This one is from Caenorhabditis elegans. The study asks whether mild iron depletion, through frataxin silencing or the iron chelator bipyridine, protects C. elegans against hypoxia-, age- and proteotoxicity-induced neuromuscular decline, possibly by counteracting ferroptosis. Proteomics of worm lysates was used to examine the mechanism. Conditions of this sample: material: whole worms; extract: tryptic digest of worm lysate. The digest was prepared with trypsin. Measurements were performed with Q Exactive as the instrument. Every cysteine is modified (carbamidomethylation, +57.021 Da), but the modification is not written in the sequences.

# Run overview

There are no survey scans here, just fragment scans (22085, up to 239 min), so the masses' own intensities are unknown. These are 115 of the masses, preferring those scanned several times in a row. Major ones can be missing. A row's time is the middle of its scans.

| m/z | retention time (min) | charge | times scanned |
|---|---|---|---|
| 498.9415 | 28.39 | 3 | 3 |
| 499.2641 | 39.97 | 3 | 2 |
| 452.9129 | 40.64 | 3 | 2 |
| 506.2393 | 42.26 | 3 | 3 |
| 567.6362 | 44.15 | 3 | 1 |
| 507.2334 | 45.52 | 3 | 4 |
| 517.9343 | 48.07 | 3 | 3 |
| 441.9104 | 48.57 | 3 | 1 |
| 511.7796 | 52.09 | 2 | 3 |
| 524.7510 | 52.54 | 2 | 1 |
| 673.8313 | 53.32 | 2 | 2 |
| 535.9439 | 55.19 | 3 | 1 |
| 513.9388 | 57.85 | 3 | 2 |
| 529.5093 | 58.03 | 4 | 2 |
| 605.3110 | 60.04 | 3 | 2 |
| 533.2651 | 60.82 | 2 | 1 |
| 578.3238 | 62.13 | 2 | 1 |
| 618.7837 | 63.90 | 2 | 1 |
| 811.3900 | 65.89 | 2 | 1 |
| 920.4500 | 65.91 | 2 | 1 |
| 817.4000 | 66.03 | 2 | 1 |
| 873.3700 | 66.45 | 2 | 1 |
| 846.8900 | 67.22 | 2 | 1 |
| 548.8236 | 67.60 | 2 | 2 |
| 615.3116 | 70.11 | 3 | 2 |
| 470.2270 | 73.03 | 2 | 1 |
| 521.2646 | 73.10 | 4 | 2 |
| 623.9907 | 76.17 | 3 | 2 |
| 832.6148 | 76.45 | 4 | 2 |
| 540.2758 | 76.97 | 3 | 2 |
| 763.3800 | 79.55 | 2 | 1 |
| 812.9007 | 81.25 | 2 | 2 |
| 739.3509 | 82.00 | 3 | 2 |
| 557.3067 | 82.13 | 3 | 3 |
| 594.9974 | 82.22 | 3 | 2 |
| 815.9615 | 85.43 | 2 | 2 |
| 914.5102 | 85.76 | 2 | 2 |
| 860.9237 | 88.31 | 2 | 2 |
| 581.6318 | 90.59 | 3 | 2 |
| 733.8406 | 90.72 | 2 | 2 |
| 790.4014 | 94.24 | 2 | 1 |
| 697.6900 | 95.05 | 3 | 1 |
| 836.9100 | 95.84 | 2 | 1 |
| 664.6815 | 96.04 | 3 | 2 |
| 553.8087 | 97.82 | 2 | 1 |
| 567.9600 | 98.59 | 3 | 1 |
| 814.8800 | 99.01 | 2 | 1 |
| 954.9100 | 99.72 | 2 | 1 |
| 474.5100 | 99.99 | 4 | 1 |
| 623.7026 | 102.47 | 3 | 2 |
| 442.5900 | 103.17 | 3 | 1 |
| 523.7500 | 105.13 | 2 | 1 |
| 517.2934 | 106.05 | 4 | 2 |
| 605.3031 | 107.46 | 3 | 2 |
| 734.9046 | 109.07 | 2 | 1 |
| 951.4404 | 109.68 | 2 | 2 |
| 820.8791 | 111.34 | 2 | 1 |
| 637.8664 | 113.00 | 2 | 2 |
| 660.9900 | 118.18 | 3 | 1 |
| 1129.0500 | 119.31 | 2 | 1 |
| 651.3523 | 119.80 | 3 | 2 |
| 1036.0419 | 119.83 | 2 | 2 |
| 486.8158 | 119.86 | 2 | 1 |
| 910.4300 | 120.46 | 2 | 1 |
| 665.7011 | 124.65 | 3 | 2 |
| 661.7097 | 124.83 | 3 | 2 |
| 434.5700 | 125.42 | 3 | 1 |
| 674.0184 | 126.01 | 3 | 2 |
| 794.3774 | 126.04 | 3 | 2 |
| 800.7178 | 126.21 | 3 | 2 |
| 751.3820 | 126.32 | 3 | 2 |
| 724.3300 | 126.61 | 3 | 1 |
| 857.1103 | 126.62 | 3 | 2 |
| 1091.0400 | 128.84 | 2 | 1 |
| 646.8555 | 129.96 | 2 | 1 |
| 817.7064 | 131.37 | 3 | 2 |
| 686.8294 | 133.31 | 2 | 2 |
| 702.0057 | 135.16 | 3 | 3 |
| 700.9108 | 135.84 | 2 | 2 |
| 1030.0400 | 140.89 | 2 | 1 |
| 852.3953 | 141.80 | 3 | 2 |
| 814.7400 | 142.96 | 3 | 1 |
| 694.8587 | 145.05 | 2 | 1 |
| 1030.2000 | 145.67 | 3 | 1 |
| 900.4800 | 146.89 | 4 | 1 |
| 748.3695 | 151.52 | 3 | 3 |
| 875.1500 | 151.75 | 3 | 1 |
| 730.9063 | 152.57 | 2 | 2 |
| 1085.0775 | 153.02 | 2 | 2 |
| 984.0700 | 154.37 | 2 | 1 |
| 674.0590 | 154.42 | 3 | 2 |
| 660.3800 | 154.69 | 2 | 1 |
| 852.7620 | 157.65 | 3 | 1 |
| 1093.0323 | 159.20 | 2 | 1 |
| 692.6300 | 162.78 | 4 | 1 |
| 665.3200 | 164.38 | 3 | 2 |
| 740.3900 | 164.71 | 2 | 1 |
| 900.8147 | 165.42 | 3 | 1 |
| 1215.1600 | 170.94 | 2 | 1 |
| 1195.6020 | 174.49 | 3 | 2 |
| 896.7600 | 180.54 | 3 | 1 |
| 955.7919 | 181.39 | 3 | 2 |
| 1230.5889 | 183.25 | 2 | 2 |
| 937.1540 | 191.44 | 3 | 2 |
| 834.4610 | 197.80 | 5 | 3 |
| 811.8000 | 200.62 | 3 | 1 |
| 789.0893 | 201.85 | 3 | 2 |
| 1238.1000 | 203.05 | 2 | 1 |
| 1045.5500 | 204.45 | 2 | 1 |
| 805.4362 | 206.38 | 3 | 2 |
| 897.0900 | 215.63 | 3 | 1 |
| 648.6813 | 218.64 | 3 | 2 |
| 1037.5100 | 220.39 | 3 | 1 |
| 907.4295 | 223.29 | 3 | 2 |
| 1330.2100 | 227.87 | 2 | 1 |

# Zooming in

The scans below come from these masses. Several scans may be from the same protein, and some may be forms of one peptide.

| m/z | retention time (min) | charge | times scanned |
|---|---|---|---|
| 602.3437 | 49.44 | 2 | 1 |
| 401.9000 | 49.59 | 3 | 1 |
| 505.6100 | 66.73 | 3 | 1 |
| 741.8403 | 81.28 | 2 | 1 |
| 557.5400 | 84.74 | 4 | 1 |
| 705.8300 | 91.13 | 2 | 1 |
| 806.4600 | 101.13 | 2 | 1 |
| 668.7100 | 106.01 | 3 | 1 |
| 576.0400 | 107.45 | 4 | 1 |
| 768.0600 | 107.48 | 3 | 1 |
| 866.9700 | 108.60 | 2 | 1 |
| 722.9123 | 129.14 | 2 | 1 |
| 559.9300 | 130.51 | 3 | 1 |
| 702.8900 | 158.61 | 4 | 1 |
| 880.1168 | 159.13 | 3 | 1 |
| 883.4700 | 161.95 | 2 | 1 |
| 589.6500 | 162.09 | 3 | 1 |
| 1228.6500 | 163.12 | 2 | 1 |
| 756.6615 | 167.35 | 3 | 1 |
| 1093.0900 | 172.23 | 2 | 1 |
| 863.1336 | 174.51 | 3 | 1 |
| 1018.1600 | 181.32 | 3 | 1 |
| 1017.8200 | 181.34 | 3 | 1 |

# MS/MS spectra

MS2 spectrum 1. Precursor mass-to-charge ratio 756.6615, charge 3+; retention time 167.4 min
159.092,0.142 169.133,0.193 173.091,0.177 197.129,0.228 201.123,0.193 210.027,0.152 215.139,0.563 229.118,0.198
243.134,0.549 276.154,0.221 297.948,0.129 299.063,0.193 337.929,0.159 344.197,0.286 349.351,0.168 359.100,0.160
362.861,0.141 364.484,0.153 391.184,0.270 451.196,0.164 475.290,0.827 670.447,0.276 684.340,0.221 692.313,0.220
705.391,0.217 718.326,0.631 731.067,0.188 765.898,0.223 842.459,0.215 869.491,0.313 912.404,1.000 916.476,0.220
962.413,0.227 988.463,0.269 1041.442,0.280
Peak assignments: 276.154 y(2) +EK, 391.184 y(3) +D, 692.313 y(6) +DSV, 912.404 y(8) +GY, 1041.442 y(9) +E, 173.091 b(2) +TA
Best hit: TAFSYFYEAFEGYDSVDEK
Assignment confidence: probable
Alternatives: nothing close
From: Probable 26S proteasome regulatory subunit rpn-6.1 (rpn-6.1, Q20938)

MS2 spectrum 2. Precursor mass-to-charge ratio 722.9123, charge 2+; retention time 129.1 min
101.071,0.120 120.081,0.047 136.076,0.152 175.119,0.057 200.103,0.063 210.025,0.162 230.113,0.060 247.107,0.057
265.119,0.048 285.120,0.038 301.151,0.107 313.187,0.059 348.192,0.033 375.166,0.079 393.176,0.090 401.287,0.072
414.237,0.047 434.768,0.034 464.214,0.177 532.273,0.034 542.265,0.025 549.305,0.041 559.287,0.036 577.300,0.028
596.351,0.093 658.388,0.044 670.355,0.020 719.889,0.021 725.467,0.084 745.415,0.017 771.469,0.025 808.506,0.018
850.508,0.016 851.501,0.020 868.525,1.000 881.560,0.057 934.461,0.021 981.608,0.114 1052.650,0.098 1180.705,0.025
Peak assignments: 175.119 y(1) +R, 401.287 y(3) +LI, 658.388 y(6) +AAD, 771.469 y(7) +L, 868.525 y(8) +P, 434.768 y(8)^2, 981.608 y(9) +L, 1052.650 y(10) +A, 1180.705 y(11) +Q, 265.119 b(2) +YT, 393.176 b(3) +Q, 464.214 b(4) +A, 577.300 b(5) +L, 850.508 y(8)-H2O, 851.501 y(8)-NH3, 247.107 b(2)-H2O, 375.166 b(3)-H2O, 559.287 b(5)-H2O, 549.305 a(5), 200.103 int. QA, 230.113 int. TQ, 301.151 int. TQA, 313.187 int. QAL, 414.237 int. TQAL, 101.071 imm. Q, 136.076 imm. Y
Best hit: YTQALPLAADLIR
Assignment confidence: confident
Alternatives: nothing close
From: Probable 26S proteasome regulatory subunit rpn-6.1 (rpn-6.1, Q20938)

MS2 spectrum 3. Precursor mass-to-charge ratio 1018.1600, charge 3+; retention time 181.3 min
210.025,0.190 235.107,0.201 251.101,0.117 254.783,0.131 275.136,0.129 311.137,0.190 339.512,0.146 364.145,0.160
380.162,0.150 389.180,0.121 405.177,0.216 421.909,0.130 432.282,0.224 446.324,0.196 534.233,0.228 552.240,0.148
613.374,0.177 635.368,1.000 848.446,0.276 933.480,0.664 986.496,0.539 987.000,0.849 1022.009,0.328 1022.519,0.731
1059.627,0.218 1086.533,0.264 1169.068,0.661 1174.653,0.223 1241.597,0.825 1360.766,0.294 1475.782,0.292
Peak assignments: 432.282 y(4), 1059.627 y(10), 1174.653 y(11) +D, 1360.766 y(13) +SV, 1475.782 y(14) +D, 848.446 y(16)^2 +GY, 986.496 y(18)^2 +FE, 1022.009 y(19)^2 +A, 1086.533 y(20)^2 +E, 1241.597 y(22)^2 +FY, 389.180 b(4)-H2O, 552.240 b(5)-H2O, 405.177 int. AFEG, 987.000 y(18)^2 13C, 1022.519 y(19)^2 13C
Best hit: TAFSYFYEAFEGYDSVDEKVSALTALK isolated at M+1
Assignment confidence: probable
Alternatives: nothing close
From: Probable 26S proteasome regulatory subunit rpn-6.1 (rpn-6.1, Q20938)

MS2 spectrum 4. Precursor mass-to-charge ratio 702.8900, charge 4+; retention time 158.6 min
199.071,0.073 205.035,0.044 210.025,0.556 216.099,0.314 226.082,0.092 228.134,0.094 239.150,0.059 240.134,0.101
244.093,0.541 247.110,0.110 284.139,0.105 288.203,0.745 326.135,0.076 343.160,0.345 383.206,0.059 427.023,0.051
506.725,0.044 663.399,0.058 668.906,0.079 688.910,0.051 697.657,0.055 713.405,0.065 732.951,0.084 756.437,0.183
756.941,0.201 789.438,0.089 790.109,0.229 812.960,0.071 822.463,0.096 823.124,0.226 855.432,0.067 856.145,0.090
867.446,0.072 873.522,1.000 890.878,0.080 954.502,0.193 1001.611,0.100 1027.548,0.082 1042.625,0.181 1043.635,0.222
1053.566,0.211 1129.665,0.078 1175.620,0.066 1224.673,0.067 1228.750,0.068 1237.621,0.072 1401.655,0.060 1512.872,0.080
Peak assignments: 288.203 y(2) +IR, 873.522 y(7), 1001.611 y(8) +K, 1129.665 y(9) +Q, 1228.750 y(10) +V, 756.437 y(12)^2 +PW, 789.438 y(20)^3, 822.463 y(21)^3 +V, 244.093 b(2) +NE, 343.160 b(3) +V, 1224.673 y(21)-NH3^2, 226.082 b(2)-H2O, 326.135 b(3)-NH3, 216.099 a(2), 228.134 int. VQ, 284.139 int. PW, 383.206 int. PWV, 756.941 y(12)^2 13C
Best hit: NEVVGEGTHFLIPWVQKPIIFDIR isolated at M+1
Assignment confidence: probable
Alternatives: nothing close
From: Mitochondrial prohibitin complex protein 1 (phb-1, Q9BKU4)

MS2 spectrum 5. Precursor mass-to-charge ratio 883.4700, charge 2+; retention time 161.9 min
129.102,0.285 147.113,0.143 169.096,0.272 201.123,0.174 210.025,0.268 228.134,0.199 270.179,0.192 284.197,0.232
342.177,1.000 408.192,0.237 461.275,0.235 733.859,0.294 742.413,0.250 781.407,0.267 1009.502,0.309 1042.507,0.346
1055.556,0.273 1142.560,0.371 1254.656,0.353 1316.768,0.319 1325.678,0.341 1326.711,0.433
Peak assignments: 147.113 y(1) +K, 461.275 y(4) +SNL, 1042.507 y(8), 1254.656 y(10) +IV, 1325.678 y(11) +A, 228.134 b(2) +LN, 342.177 b(3) +N, 129.102 y(1)-H2O, 284.197 int. VAI
Best hit: LNNVAIVYTMWSNLK
Assignment confidence: confident
Alternatives: nothing close
From: Coiled-coil domain-containing protein 25 (CELE_Y54G11A.2, Q9XW03)

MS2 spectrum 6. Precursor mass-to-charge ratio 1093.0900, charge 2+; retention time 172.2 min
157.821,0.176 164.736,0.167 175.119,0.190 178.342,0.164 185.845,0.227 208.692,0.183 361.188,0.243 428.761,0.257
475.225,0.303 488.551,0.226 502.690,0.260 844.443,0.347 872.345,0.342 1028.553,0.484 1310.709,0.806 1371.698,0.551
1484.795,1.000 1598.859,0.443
Peak assignments: 175.119 y(1) +R, 844.443 y(7), 1028.553 y(9) +AI, 1371.698 y(12) +DDI, 1484.795 y(13) +L, 475.225 b(5)
Best hit: AAQFGLLLDDIAITHLNFGR
Assignment confidence: probable
Alternatives: nothing close
From: Mitochondrial prohibitin complex protein 1 (phb-1, Q9BKU4)

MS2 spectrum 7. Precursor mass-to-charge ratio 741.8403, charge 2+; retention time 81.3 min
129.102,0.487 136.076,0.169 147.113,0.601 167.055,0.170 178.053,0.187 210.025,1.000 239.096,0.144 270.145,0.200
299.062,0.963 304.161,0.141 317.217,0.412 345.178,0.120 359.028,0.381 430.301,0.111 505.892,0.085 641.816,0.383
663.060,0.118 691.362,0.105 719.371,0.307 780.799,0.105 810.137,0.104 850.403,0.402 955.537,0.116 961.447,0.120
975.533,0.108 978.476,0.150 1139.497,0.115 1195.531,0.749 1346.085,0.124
Peak assignments: 147.113 y(1) +K, 317.217 y(3) +AV, 430.301 y(4) +L, 719.371 y(6) +CE, 850.403 y(7) +M, 978.476 y(8) +Q, 1195.531 y(10) +GC, 345.178 b(4), 129.102 y(1)-H2O, 961.447 y(8)-NH3, 270.145 b(3)-H2O
Best hit: SSLGCQMCELAVK
Assignment confidence: confident
Alternatives: nothing close
From: Saposin B-type domain-containing protein (spp-2, Q8MPX7)

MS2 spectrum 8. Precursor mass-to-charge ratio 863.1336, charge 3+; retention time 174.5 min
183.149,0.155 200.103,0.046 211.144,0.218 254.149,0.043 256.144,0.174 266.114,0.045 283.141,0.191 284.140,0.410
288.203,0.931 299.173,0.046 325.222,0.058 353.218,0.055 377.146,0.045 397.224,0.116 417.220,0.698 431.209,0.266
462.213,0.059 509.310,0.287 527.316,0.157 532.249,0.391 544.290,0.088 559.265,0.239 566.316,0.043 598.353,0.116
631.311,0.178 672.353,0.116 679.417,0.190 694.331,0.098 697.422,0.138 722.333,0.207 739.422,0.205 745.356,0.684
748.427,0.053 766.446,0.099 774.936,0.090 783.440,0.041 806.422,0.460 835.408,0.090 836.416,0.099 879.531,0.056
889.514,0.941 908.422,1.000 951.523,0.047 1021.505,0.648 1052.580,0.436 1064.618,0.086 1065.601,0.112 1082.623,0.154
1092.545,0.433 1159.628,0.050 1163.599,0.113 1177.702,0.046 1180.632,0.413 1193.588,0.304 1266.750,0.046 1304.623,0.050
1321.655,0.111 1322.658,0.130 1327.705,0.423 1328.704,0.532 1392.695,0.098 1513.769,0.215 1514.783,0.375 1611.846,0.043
Peak assignments: 417.220 y(4), 532.249 y(5) +D, 631.311 y(6) +V, 745.356 y(7) +N, 908.422 y(8) +Y, 1021.505 y(9) +L, 1092.545 y(10) +A, 1193.588 y(11) +T, 1321.655 y(12) +Q, 1392.695 y(13) +A, 527.316 b(6), 697.422 b(8) +GL, 1082.623 b(13), 1266.750 b(15) +IA, 1304.623 y(12)-NH3, 254.149 b(3)-H2O, 353.218 b(4)-H2O, 509.310 b(6)-H2O, 679.417 b(8)-H2O, 766.446 b(9)-H2O, 879.531 b(10)-H2O, 1064.618 b(13)-H2O, 1177.702 b(14)-H2O, 200.103 int. AQ, 299.173 int. IAGG, 1322.658 y(12) 13C
Best hit: LGTVGVGLSIAGGIAQTALYNVDGGQR
Assignment confidence: confident
Alternatives: nothing close
From: Mitochondrial prohibitin complex protein 1 (phb-1, Q9BKU4)

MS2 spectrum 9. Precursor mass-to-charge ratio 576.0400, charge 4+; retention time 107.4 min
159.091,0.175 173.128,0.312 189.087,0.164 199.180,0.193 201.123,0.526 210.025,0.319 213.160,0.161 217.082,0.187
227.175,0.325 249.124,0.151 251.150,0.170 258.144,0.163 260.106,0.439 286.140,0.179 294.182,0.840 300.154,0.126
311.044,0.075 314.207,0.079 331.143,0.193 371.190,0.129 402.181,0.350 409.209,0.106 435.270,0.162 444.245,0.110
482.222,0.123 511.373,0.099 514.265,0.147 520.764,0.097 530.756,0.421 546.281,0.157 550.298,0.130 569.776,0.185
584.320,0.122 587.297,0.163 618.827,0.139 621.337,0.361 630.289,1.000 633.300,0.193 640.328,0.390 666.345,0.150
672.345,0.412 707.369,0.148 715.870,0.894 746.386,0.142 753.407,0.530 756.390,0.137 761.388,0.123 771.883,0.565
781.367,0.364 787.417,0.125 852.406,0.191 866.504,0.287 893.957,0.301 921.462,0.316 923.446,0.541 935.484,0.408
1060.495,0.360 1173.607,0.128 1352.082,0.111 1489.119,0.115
Peak assignments: 294.182 y(2) +FK, 409.209 y(3) +D, 666.345 y(5) +EK, 781.367 y(6) +D, 852.406 y(7) +A, 923.446 y(8) +A, 1060.495 y(9) +H, 530.756 y(9)^2, 1173.607 y(10) +L, 587.297 y(10)^2, 672.345 y(12)^2 +GI, 715.870 y(13)^2 +S, 893.957 y(16)^2 +DLQ, 260.106 b(2) +MQ, 331.143 b(3) +A, 402.181 b(4) +A, 630.289 b(6) +LD, 199.180 int. IL-CO, 227.175 int. IL, 251.150 int. LH, 258.144 int. EK, 300.154 int. ALD, 371.190 int. AALD, 435.270 int. ILHA
Best hit: MQAALDLQSGILHAADEKDFK
Assignment confidence: probable
Alternatives: nothing close
From: Probable 26S proteasome regulatory subunit rpn-6.1 (rpn-6.1, Q20938)

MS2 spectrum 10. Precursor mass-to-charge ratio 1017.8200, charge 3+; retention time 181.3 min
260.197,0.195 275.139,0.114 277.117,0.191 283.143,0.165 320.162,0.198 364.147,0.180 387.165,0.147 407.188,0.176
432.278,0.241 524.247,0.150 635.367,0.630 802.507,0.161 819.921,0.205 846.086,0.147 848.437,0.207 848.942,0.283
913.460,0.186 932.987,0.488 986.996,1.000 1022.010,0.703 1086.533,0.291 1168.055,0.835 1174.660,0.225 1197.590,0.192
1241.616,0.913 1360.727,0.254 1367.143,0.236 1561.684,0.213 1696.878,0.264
Peak assignments: 260.197 y(2) +LK, 432.278 y(4) +TA, 802.507 y(8), 1174.660 y(11) +DEK, 819.921 y(15)^2, 848.437 y(16)^2 +G, 1022.010 y(19)^2 +AFE, 1086.533 y(20)^2 +E, 1168.055 y(21)^2 +Y, 1241.616 y(22)^2 +F, 320.162 b(3) +TAF, 407.188 b(4) +S, 277.117 int. FE, 364.147 int. YEA, 848.942 y(16)^2 13C
Best hit: TAFSYFYEAFEGYDSVDEKVSALTALK
Assignment confidence: probable
Alternatives: nothing close
From: Probable 26S proteasome regulatory subunit rpn-6.1 (rpn-6.1, Q20938)

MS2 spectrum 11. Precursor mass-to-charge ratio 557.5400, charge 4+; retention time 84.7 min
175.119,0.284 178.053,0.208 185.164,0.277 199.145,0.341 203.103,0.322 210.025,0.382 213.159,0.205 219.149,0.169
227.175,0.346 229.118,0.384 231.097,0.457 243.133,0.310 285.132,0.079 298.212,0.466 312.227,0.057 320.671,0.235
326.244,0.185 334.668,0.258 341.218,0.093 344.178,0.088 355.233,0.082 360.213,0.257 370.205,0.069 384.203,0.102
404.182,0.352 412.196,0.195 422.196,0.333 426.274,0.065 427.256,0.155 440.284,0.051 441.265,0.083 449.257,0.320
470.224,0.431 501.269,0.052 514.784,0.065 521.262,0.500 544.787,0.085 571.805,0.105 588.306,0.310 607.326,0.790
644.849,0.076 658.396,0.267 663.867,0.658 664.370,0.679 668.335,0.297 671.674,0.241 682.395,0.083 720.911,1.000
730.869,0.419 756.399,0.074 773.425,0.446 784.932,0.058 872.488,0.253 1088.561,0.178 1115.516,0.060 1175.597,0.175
Peak assignments: 175.119 y(1) +R, 658.396 y(5), 773.425 y(6) +D, 872.488 y(7) +V, 501.269 y(8)^2 +E, 1088.561 y(9) +S, 544.787 y(9)^2, 1175.597 y(10) +S, 588.306 y(10)^2, 644.849 y(11)^2 +L, 730.869 y(13)^2 +GD, 285.132 b(2) +HF, 422.196 b(3) +H, 521.262 b(4) +V, 668.335 b(5) +F, 334.668 b(5)^2, 384.203 b(6)^2 +V, 470.224 b(8)^2 +GD, 756.399 y(6)-NH3, 404.182 b(3)-H2O
Best hit: HFHVFVGDLSSEVDNQKLR
Assignment confidence: confident
Alternatives: nothing close
From: Cytotoxic granule-associated RNA binding protein tiar-1 (tiar-1, Q95QV8)

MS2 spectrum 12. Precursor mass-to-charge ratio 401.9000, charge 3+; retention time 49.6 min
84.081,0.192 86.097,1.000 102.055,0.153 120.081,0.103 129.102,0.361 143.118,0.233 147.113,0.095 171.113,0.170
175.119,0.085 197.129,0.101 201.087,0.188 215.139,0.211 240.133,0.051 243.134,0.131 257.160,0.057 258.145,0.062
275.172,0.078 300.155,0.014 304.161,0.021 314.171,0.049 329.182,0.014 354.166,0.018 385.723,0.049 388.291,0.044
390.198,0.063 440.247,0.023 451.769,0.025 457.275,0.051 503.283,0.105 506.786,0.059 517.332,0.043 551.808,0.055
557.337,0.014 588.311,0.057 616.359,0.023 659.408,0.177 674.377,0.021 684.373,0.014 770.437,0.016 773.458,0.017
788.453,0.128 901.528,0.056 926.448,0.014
Peak assignments: 147.113 y(1) +K, 275.172 y(2) +Q, 390.198 y(3) +D, 503.283 y(4) +L, 616.359 y(5) +I, 457.275 b(4), 588.311 b(5) +M, 129.102 y(1)-H2O, 257.160 y(2)-H2O, 258.145 y(2)-NH3, 440.247 b(4)-NH3, 684.373 b(6)-NH3, 329.182 int. LSQ, 84.081 imm. K-NH3, 86.097 imm. L/I
Best hit: KLSQMILDQK
Assignment confidence: probable
Alternatives: nothing close
From: Probable 26S proteasome regulatory subunit rpn-6.1 (rpn-6.1, Q20938)
Probably mixed in: VAELEAAEKLK (3+, m/z 400.90): 171.113 b(2), 300.155 b(3), 388.291 y(3), 517.332 y(4), 659.408 y(6), 788.453 y(7), 901.528 y(8)

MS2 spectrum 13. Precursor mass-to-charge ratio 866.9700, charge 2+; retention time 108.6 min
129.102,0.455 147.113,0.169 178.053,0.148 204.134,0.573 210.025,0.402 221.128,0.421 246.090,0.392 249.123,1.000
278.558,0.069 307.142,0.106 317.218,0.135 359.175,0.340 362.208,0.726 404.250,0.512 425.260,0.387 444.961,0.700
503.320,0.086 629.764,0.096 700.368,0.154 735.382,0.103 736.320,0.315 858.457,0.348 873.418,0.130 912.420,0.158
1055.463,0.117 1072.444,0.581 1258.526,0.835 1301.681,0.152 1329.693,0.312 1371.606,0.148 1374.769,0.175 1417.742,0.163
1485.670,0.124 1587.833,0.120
Peak assignments: 147.113 y(1) +K, 204.134 y(2) +G, 317.218 y(3) +L, 404.250 y(4) +S, 503.320 y(5) +V, 1374.769 y(12), 246.090 b(2) +NM, 359.175 b(3) +I, 873.418 b(7), 1329.693 b(11), 129.102 y(1)-H2O, 858.457 prec-NH3^2
Best hit: NMIEQTRPFLVSLGK
Assignment confidence: confident
Alternatives: nothing close
From: Probable 26S proteasome regulatory subunit rpn-6.1 (rpn-6.1, Q20938)

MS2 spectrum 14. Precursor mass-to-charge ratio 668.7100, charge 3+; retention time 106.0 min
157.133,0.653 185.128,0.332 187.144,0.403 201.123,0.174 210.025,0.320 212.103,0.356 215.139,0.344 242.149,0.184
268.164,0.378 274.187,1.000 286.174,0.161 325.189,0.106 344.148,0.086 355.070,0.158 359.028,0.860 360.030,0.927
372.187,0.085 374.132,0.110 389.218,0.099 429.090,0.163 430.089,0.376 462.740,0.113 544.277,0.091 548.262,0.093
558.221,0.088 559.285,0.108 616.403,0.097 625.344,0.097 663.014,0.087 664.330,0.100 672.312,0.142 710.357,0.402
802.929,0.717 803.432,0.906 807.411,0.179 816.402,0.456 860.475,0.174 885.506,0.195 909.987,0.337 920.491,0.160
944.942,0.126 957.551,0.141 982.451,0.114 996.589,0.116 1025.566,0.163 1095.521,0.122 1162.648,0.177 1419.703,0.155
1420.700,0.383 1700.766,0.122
Peak assignments: no assignments
Best hit: unidentified

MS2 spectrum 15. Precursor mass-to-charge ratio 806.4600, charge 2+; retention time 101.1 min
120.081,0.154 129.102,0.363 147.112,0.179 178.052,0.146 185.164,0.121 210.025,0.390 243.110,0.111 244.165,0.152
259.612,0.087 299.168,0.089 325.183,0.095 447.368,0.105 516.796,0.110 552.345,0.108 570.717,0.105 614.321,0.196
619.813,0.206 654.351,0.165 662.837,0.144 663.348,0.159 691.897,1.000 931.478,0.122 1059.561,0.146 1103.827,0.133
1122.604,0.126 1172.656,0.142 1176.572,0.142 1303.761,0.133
Peak assignments: 147.112 y(1) +K, 244.165 y(2) +P, 931.478 y(9), 1059.561 y(10) +K, 1172.656 y(11) +I, 691.897 y(13)^2 +PI, 552.345 b(5), 129.102 y(1)-H2O
Best hit: LDPIIKELESGTAPK isolated at M+1
Assignment confidence: probable
Alternatives: nothing close
From: Saposin B-type domain-containing protein (spp-2, Q8MPX7)

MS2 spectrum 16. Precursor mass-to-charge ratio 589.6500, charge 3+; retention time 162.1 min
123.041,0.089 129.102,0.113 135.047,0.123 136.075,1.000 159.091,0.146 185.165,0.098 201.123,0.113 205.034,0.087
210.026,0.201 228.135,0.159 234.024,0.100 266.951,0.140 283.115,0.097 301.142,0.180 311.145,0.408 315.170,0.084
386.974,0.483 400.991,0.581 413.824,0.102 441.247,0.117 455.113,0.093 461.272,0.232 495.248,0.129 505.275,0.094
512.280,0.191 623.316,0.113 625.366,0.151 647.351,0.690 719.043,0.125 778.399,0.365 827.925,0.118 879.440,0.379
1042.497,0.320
Peak assignments: 461.272 y(4), 647.351 y(5) +W, 778.399 y(6) +M, 879.440 y(7) +T, 1042.497 y(8) +Y, 228.135 b(2) +LN, 441.247 b(4) +NV, 512.280 b(5) +A, 625.366 b(6) +I, 129.102 y(1)-H2O, 315.170 y(5)-H2O^2, 136.075 imm. Y, 159.091 imm. W
Best hit: LNNVAIVYTMWSNLK isolated at M+1
Assignment confidence: confident
Alternatives: nothing close
From: Coiled-coil domain-containing protein 25 (CELE_Y54G11A.2, Q9XW03)

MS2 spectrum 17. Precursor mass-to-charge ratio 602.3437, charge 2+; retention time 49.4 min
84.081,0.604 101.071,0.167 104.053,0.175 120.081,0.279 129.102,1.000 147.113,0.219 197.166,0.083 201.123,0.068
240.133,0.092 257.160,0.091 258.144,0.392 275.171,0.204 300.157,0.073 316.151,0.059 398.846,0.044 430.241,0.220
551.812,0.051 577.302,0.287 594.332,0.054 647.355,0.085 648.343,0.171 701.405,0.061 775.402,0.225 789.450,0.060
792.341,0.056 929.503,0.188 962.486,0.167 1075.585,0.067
Peak assignments: 147.113 y(1) +K, 275.171 y(2) +Q, 962.486 y(8), 1075.585 y(9) +L, 701.405 b(6), 929.503 b(8) +LD, 129.102 y(1)-H2O, 257.160 y(2)-H2O, 258.144 y(2)-NH3, 84.081 imm. K-NH3, 101.071 imm. Q, 104.053 imm. M
Best hit: KLSQMILDQK
Assignment confidence: confident
Alternatives: nothing close
From: Probable 26S proteasome regulatory subunit rpn-6.1 (rpn-6.1, Q20938)

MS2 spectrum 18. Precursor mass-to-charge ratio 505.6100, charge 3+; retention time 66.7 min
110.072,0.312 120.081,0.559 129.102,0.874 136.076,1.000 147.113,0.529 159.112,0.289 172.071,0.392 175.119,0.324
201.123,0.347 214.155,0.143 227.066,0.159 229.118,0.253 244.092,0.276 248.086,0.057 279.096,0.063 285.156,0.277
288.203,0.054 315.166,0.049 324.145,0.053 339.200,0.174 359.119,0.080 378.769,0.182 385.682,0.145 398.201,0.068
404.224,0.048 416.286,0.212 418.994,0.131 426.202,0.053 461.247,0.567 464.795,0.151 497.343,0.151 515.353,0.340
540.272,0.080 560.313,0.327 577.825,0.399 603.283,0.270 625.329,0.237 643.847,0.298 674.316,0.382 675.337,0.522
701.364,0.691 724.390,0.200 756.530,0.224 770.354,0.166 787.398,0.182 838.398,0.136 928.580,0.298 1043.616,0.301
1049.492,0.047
Peak assignments: 147.113 y(1) +K, 416.286 y(4) +GLV, 515.353 y(5) +V, 756.530 y(7) +IK, 378.769 y(7)^2, 928.580 y(9) +GD, 464.795 y(9)^2, 1043.616 y(10) +D, 643.847 y(12)^2 +DQ, 701.364 y(13)^2 +D, 229.118 b(2) +ID, 129.102 y(1)-H2O, 577.825 y(11)-NH3^2, 201.123 a(2), 359.119 int. DDQ
Best hit: IDDQDGDIKVGLVK
Assignment confidence: confident
Alternatives: nothing close
From: Probable 26S proteasome regulatory subunit rpn-6.1 (rpn-6.1, Q20938)
Probably mixed in: QYCNIYDVGTQR (3+, m/z 506.23): 175.119 y(1), 404.224 y(3), 461.247 y(4), 560.313 y(5), 675.337 y(6), 838.398 y(7)

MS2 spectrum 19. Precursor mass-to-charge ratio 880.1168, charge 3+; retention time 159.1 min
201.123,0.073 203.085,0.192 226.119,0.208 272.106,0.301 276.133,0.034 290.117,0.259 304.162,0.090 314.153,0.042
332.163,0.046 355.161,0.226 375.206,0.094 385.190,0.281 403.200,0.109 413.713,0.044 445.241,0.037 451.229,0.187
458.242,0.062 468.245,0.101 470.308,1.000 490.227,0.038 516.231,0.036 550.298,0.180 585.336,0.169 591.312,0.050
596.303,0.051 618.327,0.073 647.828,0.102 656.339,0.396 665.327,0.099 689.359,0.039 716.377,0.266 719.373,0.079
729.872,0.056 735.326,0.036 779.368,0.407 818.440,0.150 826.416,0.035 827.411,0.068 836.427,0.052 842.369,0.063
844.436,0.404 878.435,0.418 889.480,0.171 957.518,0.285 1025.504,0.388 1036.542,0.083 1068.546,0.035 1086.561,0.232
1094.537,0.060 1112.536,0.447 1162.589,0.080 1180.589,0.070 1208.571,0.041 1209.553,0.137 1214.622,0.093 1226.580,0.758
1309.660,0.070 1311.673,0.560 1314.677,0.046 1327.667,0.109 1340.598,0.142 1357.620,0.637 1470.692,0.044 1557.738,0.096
Peak assignments: 470.308 y(4), 585.336 y(5) +D, 716.377 y(6) +M, 844.436 y(7) +Q, 957.518 y(8) +L, 1086.561 y(9) +E, 1214.622 y(10) +Q, 1311.673 y(11) +P, 656.339 y(11)^2, 729.872 y(12)^2 +F, 201.123 b(2) +SL, 591.312 b(5) +KDF, 719.373 b(6) +Q, 818.440 b(7) +V, 889.480 b(8) +A, 445.241 b(8)^2, 1036.542 b(9) +F, 1180.589 b(11) +GS, 1327.667 b(12) +F, 826.416 y(7)-H2O, 827.411 y(7)-NH3, 413.713 y(7)-H2O^2, 1068.546 y(9)-H2O, 647.828 y(11)-NH3^2, 1162.589 b(11)-H2O, 1309.660 b(12)-H2O, 226.119 int. PQ, 276.133 int. FQ, 332.163 int. SFP, 355.161 int. PQE, 468.245 int. PQEL, 490.227 int. DFQV, 596.303 int. PQELQ
Best hit: SLKDFQVAFGSFPQELQMDPVVR
Assignment confidence: confident
Alternatives: nothing close
From: Probable 26S proteasome regulatory subunit rpn-6.1 (rpn-6.1, Q20938)

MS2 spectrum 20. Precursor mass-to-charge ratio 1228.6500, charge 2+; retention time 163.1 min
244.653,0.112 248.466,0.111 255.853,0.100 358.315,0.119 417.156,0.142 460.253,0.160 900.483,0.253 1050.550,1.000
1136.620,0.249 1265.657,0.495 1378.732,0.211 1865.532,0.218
Peak assignments: 460.253 y(4), 900.483 y(8), 1136.620 y(10) +HV, 1265.657 y(11) +E, 1378.732 y(12) +I, 1050.550 y(18)^2
Best hit: IIEPYSFVQIEHVAQQIGIDR isolated at M+1
Assignment confidence: probable
Alternatives: nothing close
From: Probable 26S proteasome regulatory subunit rpn-6.1 (rpn-6.1, Q20938)

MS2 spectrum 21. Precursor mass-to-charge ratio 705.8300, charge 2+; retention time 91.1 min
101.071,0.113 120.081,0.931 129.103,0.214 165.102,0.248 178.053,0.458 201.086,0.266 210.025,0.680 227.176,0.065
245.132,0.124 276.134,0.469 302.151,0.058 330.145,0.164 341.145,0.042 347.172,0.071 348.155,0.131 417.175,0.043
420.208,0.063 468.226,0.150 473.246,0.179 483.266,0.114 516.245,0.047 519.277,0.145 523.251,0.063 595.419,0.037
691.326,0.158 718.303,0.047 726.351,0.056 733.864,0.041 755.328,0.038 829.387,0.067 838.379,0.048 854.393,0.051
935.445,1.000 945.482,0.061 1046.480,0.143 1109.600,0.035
Peak assignments: 420.208 y(4), 519.277 y(5) +V, 691.326 y(7) +GD, 935.445 y(9) +PF, 468.226 y(9)^2, 201.086 b(2) +EA, 348.155 b(3) +F, 129.103 y(1)-H2O, 1046.480 y(10)-NH3, 523.251 y(10)-H2O^2, 330.145 b(3)-H2O, 276.134 int. FQ, 302.151 int. PFG, 347.172 int. AFQ, 417.175 int. PFGD, 516.245 int. PFGDV, 101.071 imm. Q, 120.081 imm. F
Best hit: EAFQPFGDVSDAK
Assignment confidence: confident
Alternatives: nothing close
From: Cytotoxic granule-associated RNA binding protein tiar-1 (tiar-1, Q95QV8)

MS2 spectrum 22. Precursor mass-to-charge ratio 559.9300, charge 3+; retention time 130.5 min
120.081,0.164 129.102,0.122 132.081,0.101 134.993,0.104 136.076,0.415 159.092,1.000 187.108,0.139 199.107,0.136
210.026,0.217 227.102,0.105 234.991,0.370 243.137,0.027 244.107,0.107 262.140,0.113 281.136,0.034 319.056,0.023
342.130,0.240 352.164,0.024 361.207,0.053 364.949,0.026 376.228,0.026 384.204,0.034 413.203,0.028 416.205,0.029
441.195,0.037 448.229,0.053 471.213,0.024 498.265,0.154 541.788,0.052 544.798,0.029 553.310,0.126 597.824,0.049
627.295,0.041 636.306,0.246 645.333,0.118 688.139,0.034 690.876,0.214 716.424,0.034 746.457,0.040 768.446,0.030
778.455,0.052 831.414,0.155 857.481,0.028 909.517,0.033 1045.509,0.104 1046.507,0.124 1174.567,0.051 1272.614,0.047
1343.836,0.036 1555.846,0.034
Peak assignments: 262.140 y(2) +DK, 361.207 y(3) +V, 498.265 y(4) +H, 645.333 y(5) +F, 831.414 y(6) +W, 1045.509 y(8) +DV, 636.306 y(10)^2 +PE, 129.102 y(1)-H2O, 627.295 y(10)-H2O^2, 199.107 int. PE-CO, 227.102 int. PE, 244.107 int. GW, 342.130 int. PED, 352.164 int. HVD, 384.204 int. FHV, 441.195 int. PEDV, 471.213 int. WFH, 120.081 imm. F, 136.076 imm. Y, 159.092 imm. W, 1046.507 y(8) 13C
Best hit: YGWPEDVWFHVDK
Assignment confidence: confident
Alternatives: nothing close
From: Coiled-coil domain-containing protein 25 (CELE_Y54G11A.2, Q9XW03)

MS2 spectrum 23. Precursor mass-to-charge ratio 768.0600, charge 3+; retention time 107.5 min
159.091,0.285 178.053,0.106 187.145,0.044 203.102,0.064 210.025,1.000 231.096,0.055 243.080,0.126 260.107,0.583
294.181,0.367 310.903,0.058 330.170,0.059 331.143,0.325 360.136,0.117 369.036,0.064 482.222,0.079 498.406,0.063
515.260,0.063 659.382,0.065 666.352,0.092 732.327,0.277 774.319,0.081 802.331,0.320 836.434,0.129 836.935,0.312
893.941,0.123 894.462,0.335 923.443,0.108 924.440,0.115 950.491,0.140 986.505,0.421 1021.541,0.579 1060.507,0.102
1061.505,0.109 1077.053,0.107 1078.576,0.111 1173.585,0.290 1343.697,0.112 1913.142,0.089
Peak assignments: 294.181 y(2) +FK, 666.352 y(5) +EKD, 923.443 y(8) +AAD, 1060.507 y(9) +H, 1173.585 y(10) +L, 1343.697 y(12) +GI, 836.434 y(15)^2 +LQS, 893.941 y(16)^2 +D, 950.491 y(17)^2 +L, 1021.541 y(19)^2 +AA, 260.107 b(2) +MQ, 331.143 b(3) +A, 515.260 b(5) +AL, 1077.053 y(20)-NH3^2, 243.080 b(2)-NH3, 836.935 y(15)^2 13C, 924.440 y(8) 13C, 1061.505 y(9) 13C
Best hit: MQAALDLQSGILHAADEKDFK isolated at M+1
Assignment confidence: confident
Alternatives: nothing close
From: Probable 26S proteasome regulatory subunit rpn-6.1 (rpn-6.1, Q20938)

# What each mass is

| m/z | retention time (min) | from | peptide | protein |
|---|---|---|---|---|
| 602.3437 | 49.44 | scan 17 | KLSQMILDQK | rpn-6.1 |
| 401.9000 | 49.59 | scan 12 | KLSQMILDQK | rpn-6.1 |
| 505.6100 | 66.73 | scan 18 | IDDQDGDIKVGLVK | rpn-6.1 |
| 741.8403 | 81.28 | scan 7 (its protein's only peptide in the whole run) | SSLGCQMCELAVK | spp-2 (rests on one peptide) |
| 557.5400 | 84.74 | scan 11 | HFHVFVGDLSSEVDNQKLR | tiar-1 |
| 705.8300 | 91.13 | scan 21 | EAFQPFGDVSDAK | tiar-1 |
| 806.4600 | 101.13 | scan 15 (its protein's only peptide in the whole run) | LDPIIKELESGTAPK isolated at M+1 | spp-2 (rests on one peptide) |
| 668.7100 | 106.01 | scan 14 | not assigned | - |
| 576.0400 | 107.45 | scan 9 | MQAALDLQSGILHAADEKDFK | rpn-6.1 |
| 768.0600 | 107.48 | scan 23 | MQAALDLQSGILHAADEKDFK isolated at M+1 | rpn-6.1 |
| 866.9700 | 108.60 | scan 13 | NMIEQTRPFLVSLGK | rpn-6.1 |
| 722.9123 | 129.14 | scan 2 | YTQALPLAADLIR | rpn-6.1 |
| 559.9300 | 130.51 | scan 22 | YGWPEDVWFHVDK | Coiled-coil domain-containing protein 25 (Q9XW03) |
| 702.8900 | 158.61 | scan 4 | NEVVGEGTHFLIPWVQKPIIFDIR isolated at M+1 | phb-1 |
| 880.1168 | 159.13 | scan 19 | SLKDFQVAFGSFPQELQMDPVVR | rpn-6.1 |
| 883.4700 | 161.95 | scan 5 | LNNVAIVYTMWSNLK | Coiled-coil domain-containing protein 25 (Q9XW03) |
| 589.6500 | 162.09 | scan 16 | LNNVAIVYTMWSNLK isolated at M+1 | Coiled-coil domain-containing protein 25 (Q9XW03) |
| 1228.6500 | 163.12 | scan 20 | IIEPYSFVQIEHVAQQIGIDR isolated at M+1 | rpn-6.1 |
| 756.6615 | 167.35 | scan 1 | TAFSYFYEAFEGYDSVDEK | rpn-6.1 |
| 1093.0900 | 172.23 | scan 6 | AAQFGLLLDDIAITHLNFGR | phb-1 |
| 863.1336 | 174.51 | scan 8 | LGTVGVGLSIAGGIAQTALYNVDGGQR | phb-1 |
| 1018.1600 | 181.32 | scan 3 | TAFSYFYEAFEGYDSVDEKVSALTALK isolated at M+1 | rpn-6.1 |
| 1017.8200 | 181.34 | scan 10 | TAFSYFYEAFEGYDSVDEKVSALTALK | rpn-6.1 |

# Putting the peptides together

- Scans 1, 2, 3, 9, 10, 12, 13, 17, 18, 19, 20 and 23: 9 peptides of Probable 26S proteasome regulatory subunit rpn-6.1 (rpn-6.1, Q20938). These scans cover residues 82-96, 113-126, 158-170, 221-268, 314-336, 354-374 and 380-389 of its 438 residues.
- Scans 4, 6 and 8: 3 peptides of Mitochondrial prohibitin complex protein 1 (phb-1, Q9BKU4). These scans cover residues 12-38, 50-73 and 161-180 of its 275 residues.
- Scans 5, 16 and 22: 2 peptides of Coiled-coil domain-containing protein 25 (CELE_Y54G11A.2, Q9XW03). These scans cover residues 31-43 and 84-98 of its 210 residues.
- Scans 7 and 15: 2 peptides of Saposin B-type domain-containing protein (spp-2, Q8MPX7). These scans cover residues 24-36 and 79-93 of its 104 residues.
- Scans 11 and 21: 2 peptides of Cytotoxic granule-associated RNA binding protein tiar-1 (tiar-1, Q95QV8). These scans cover residues 134-165 of its 408 residues.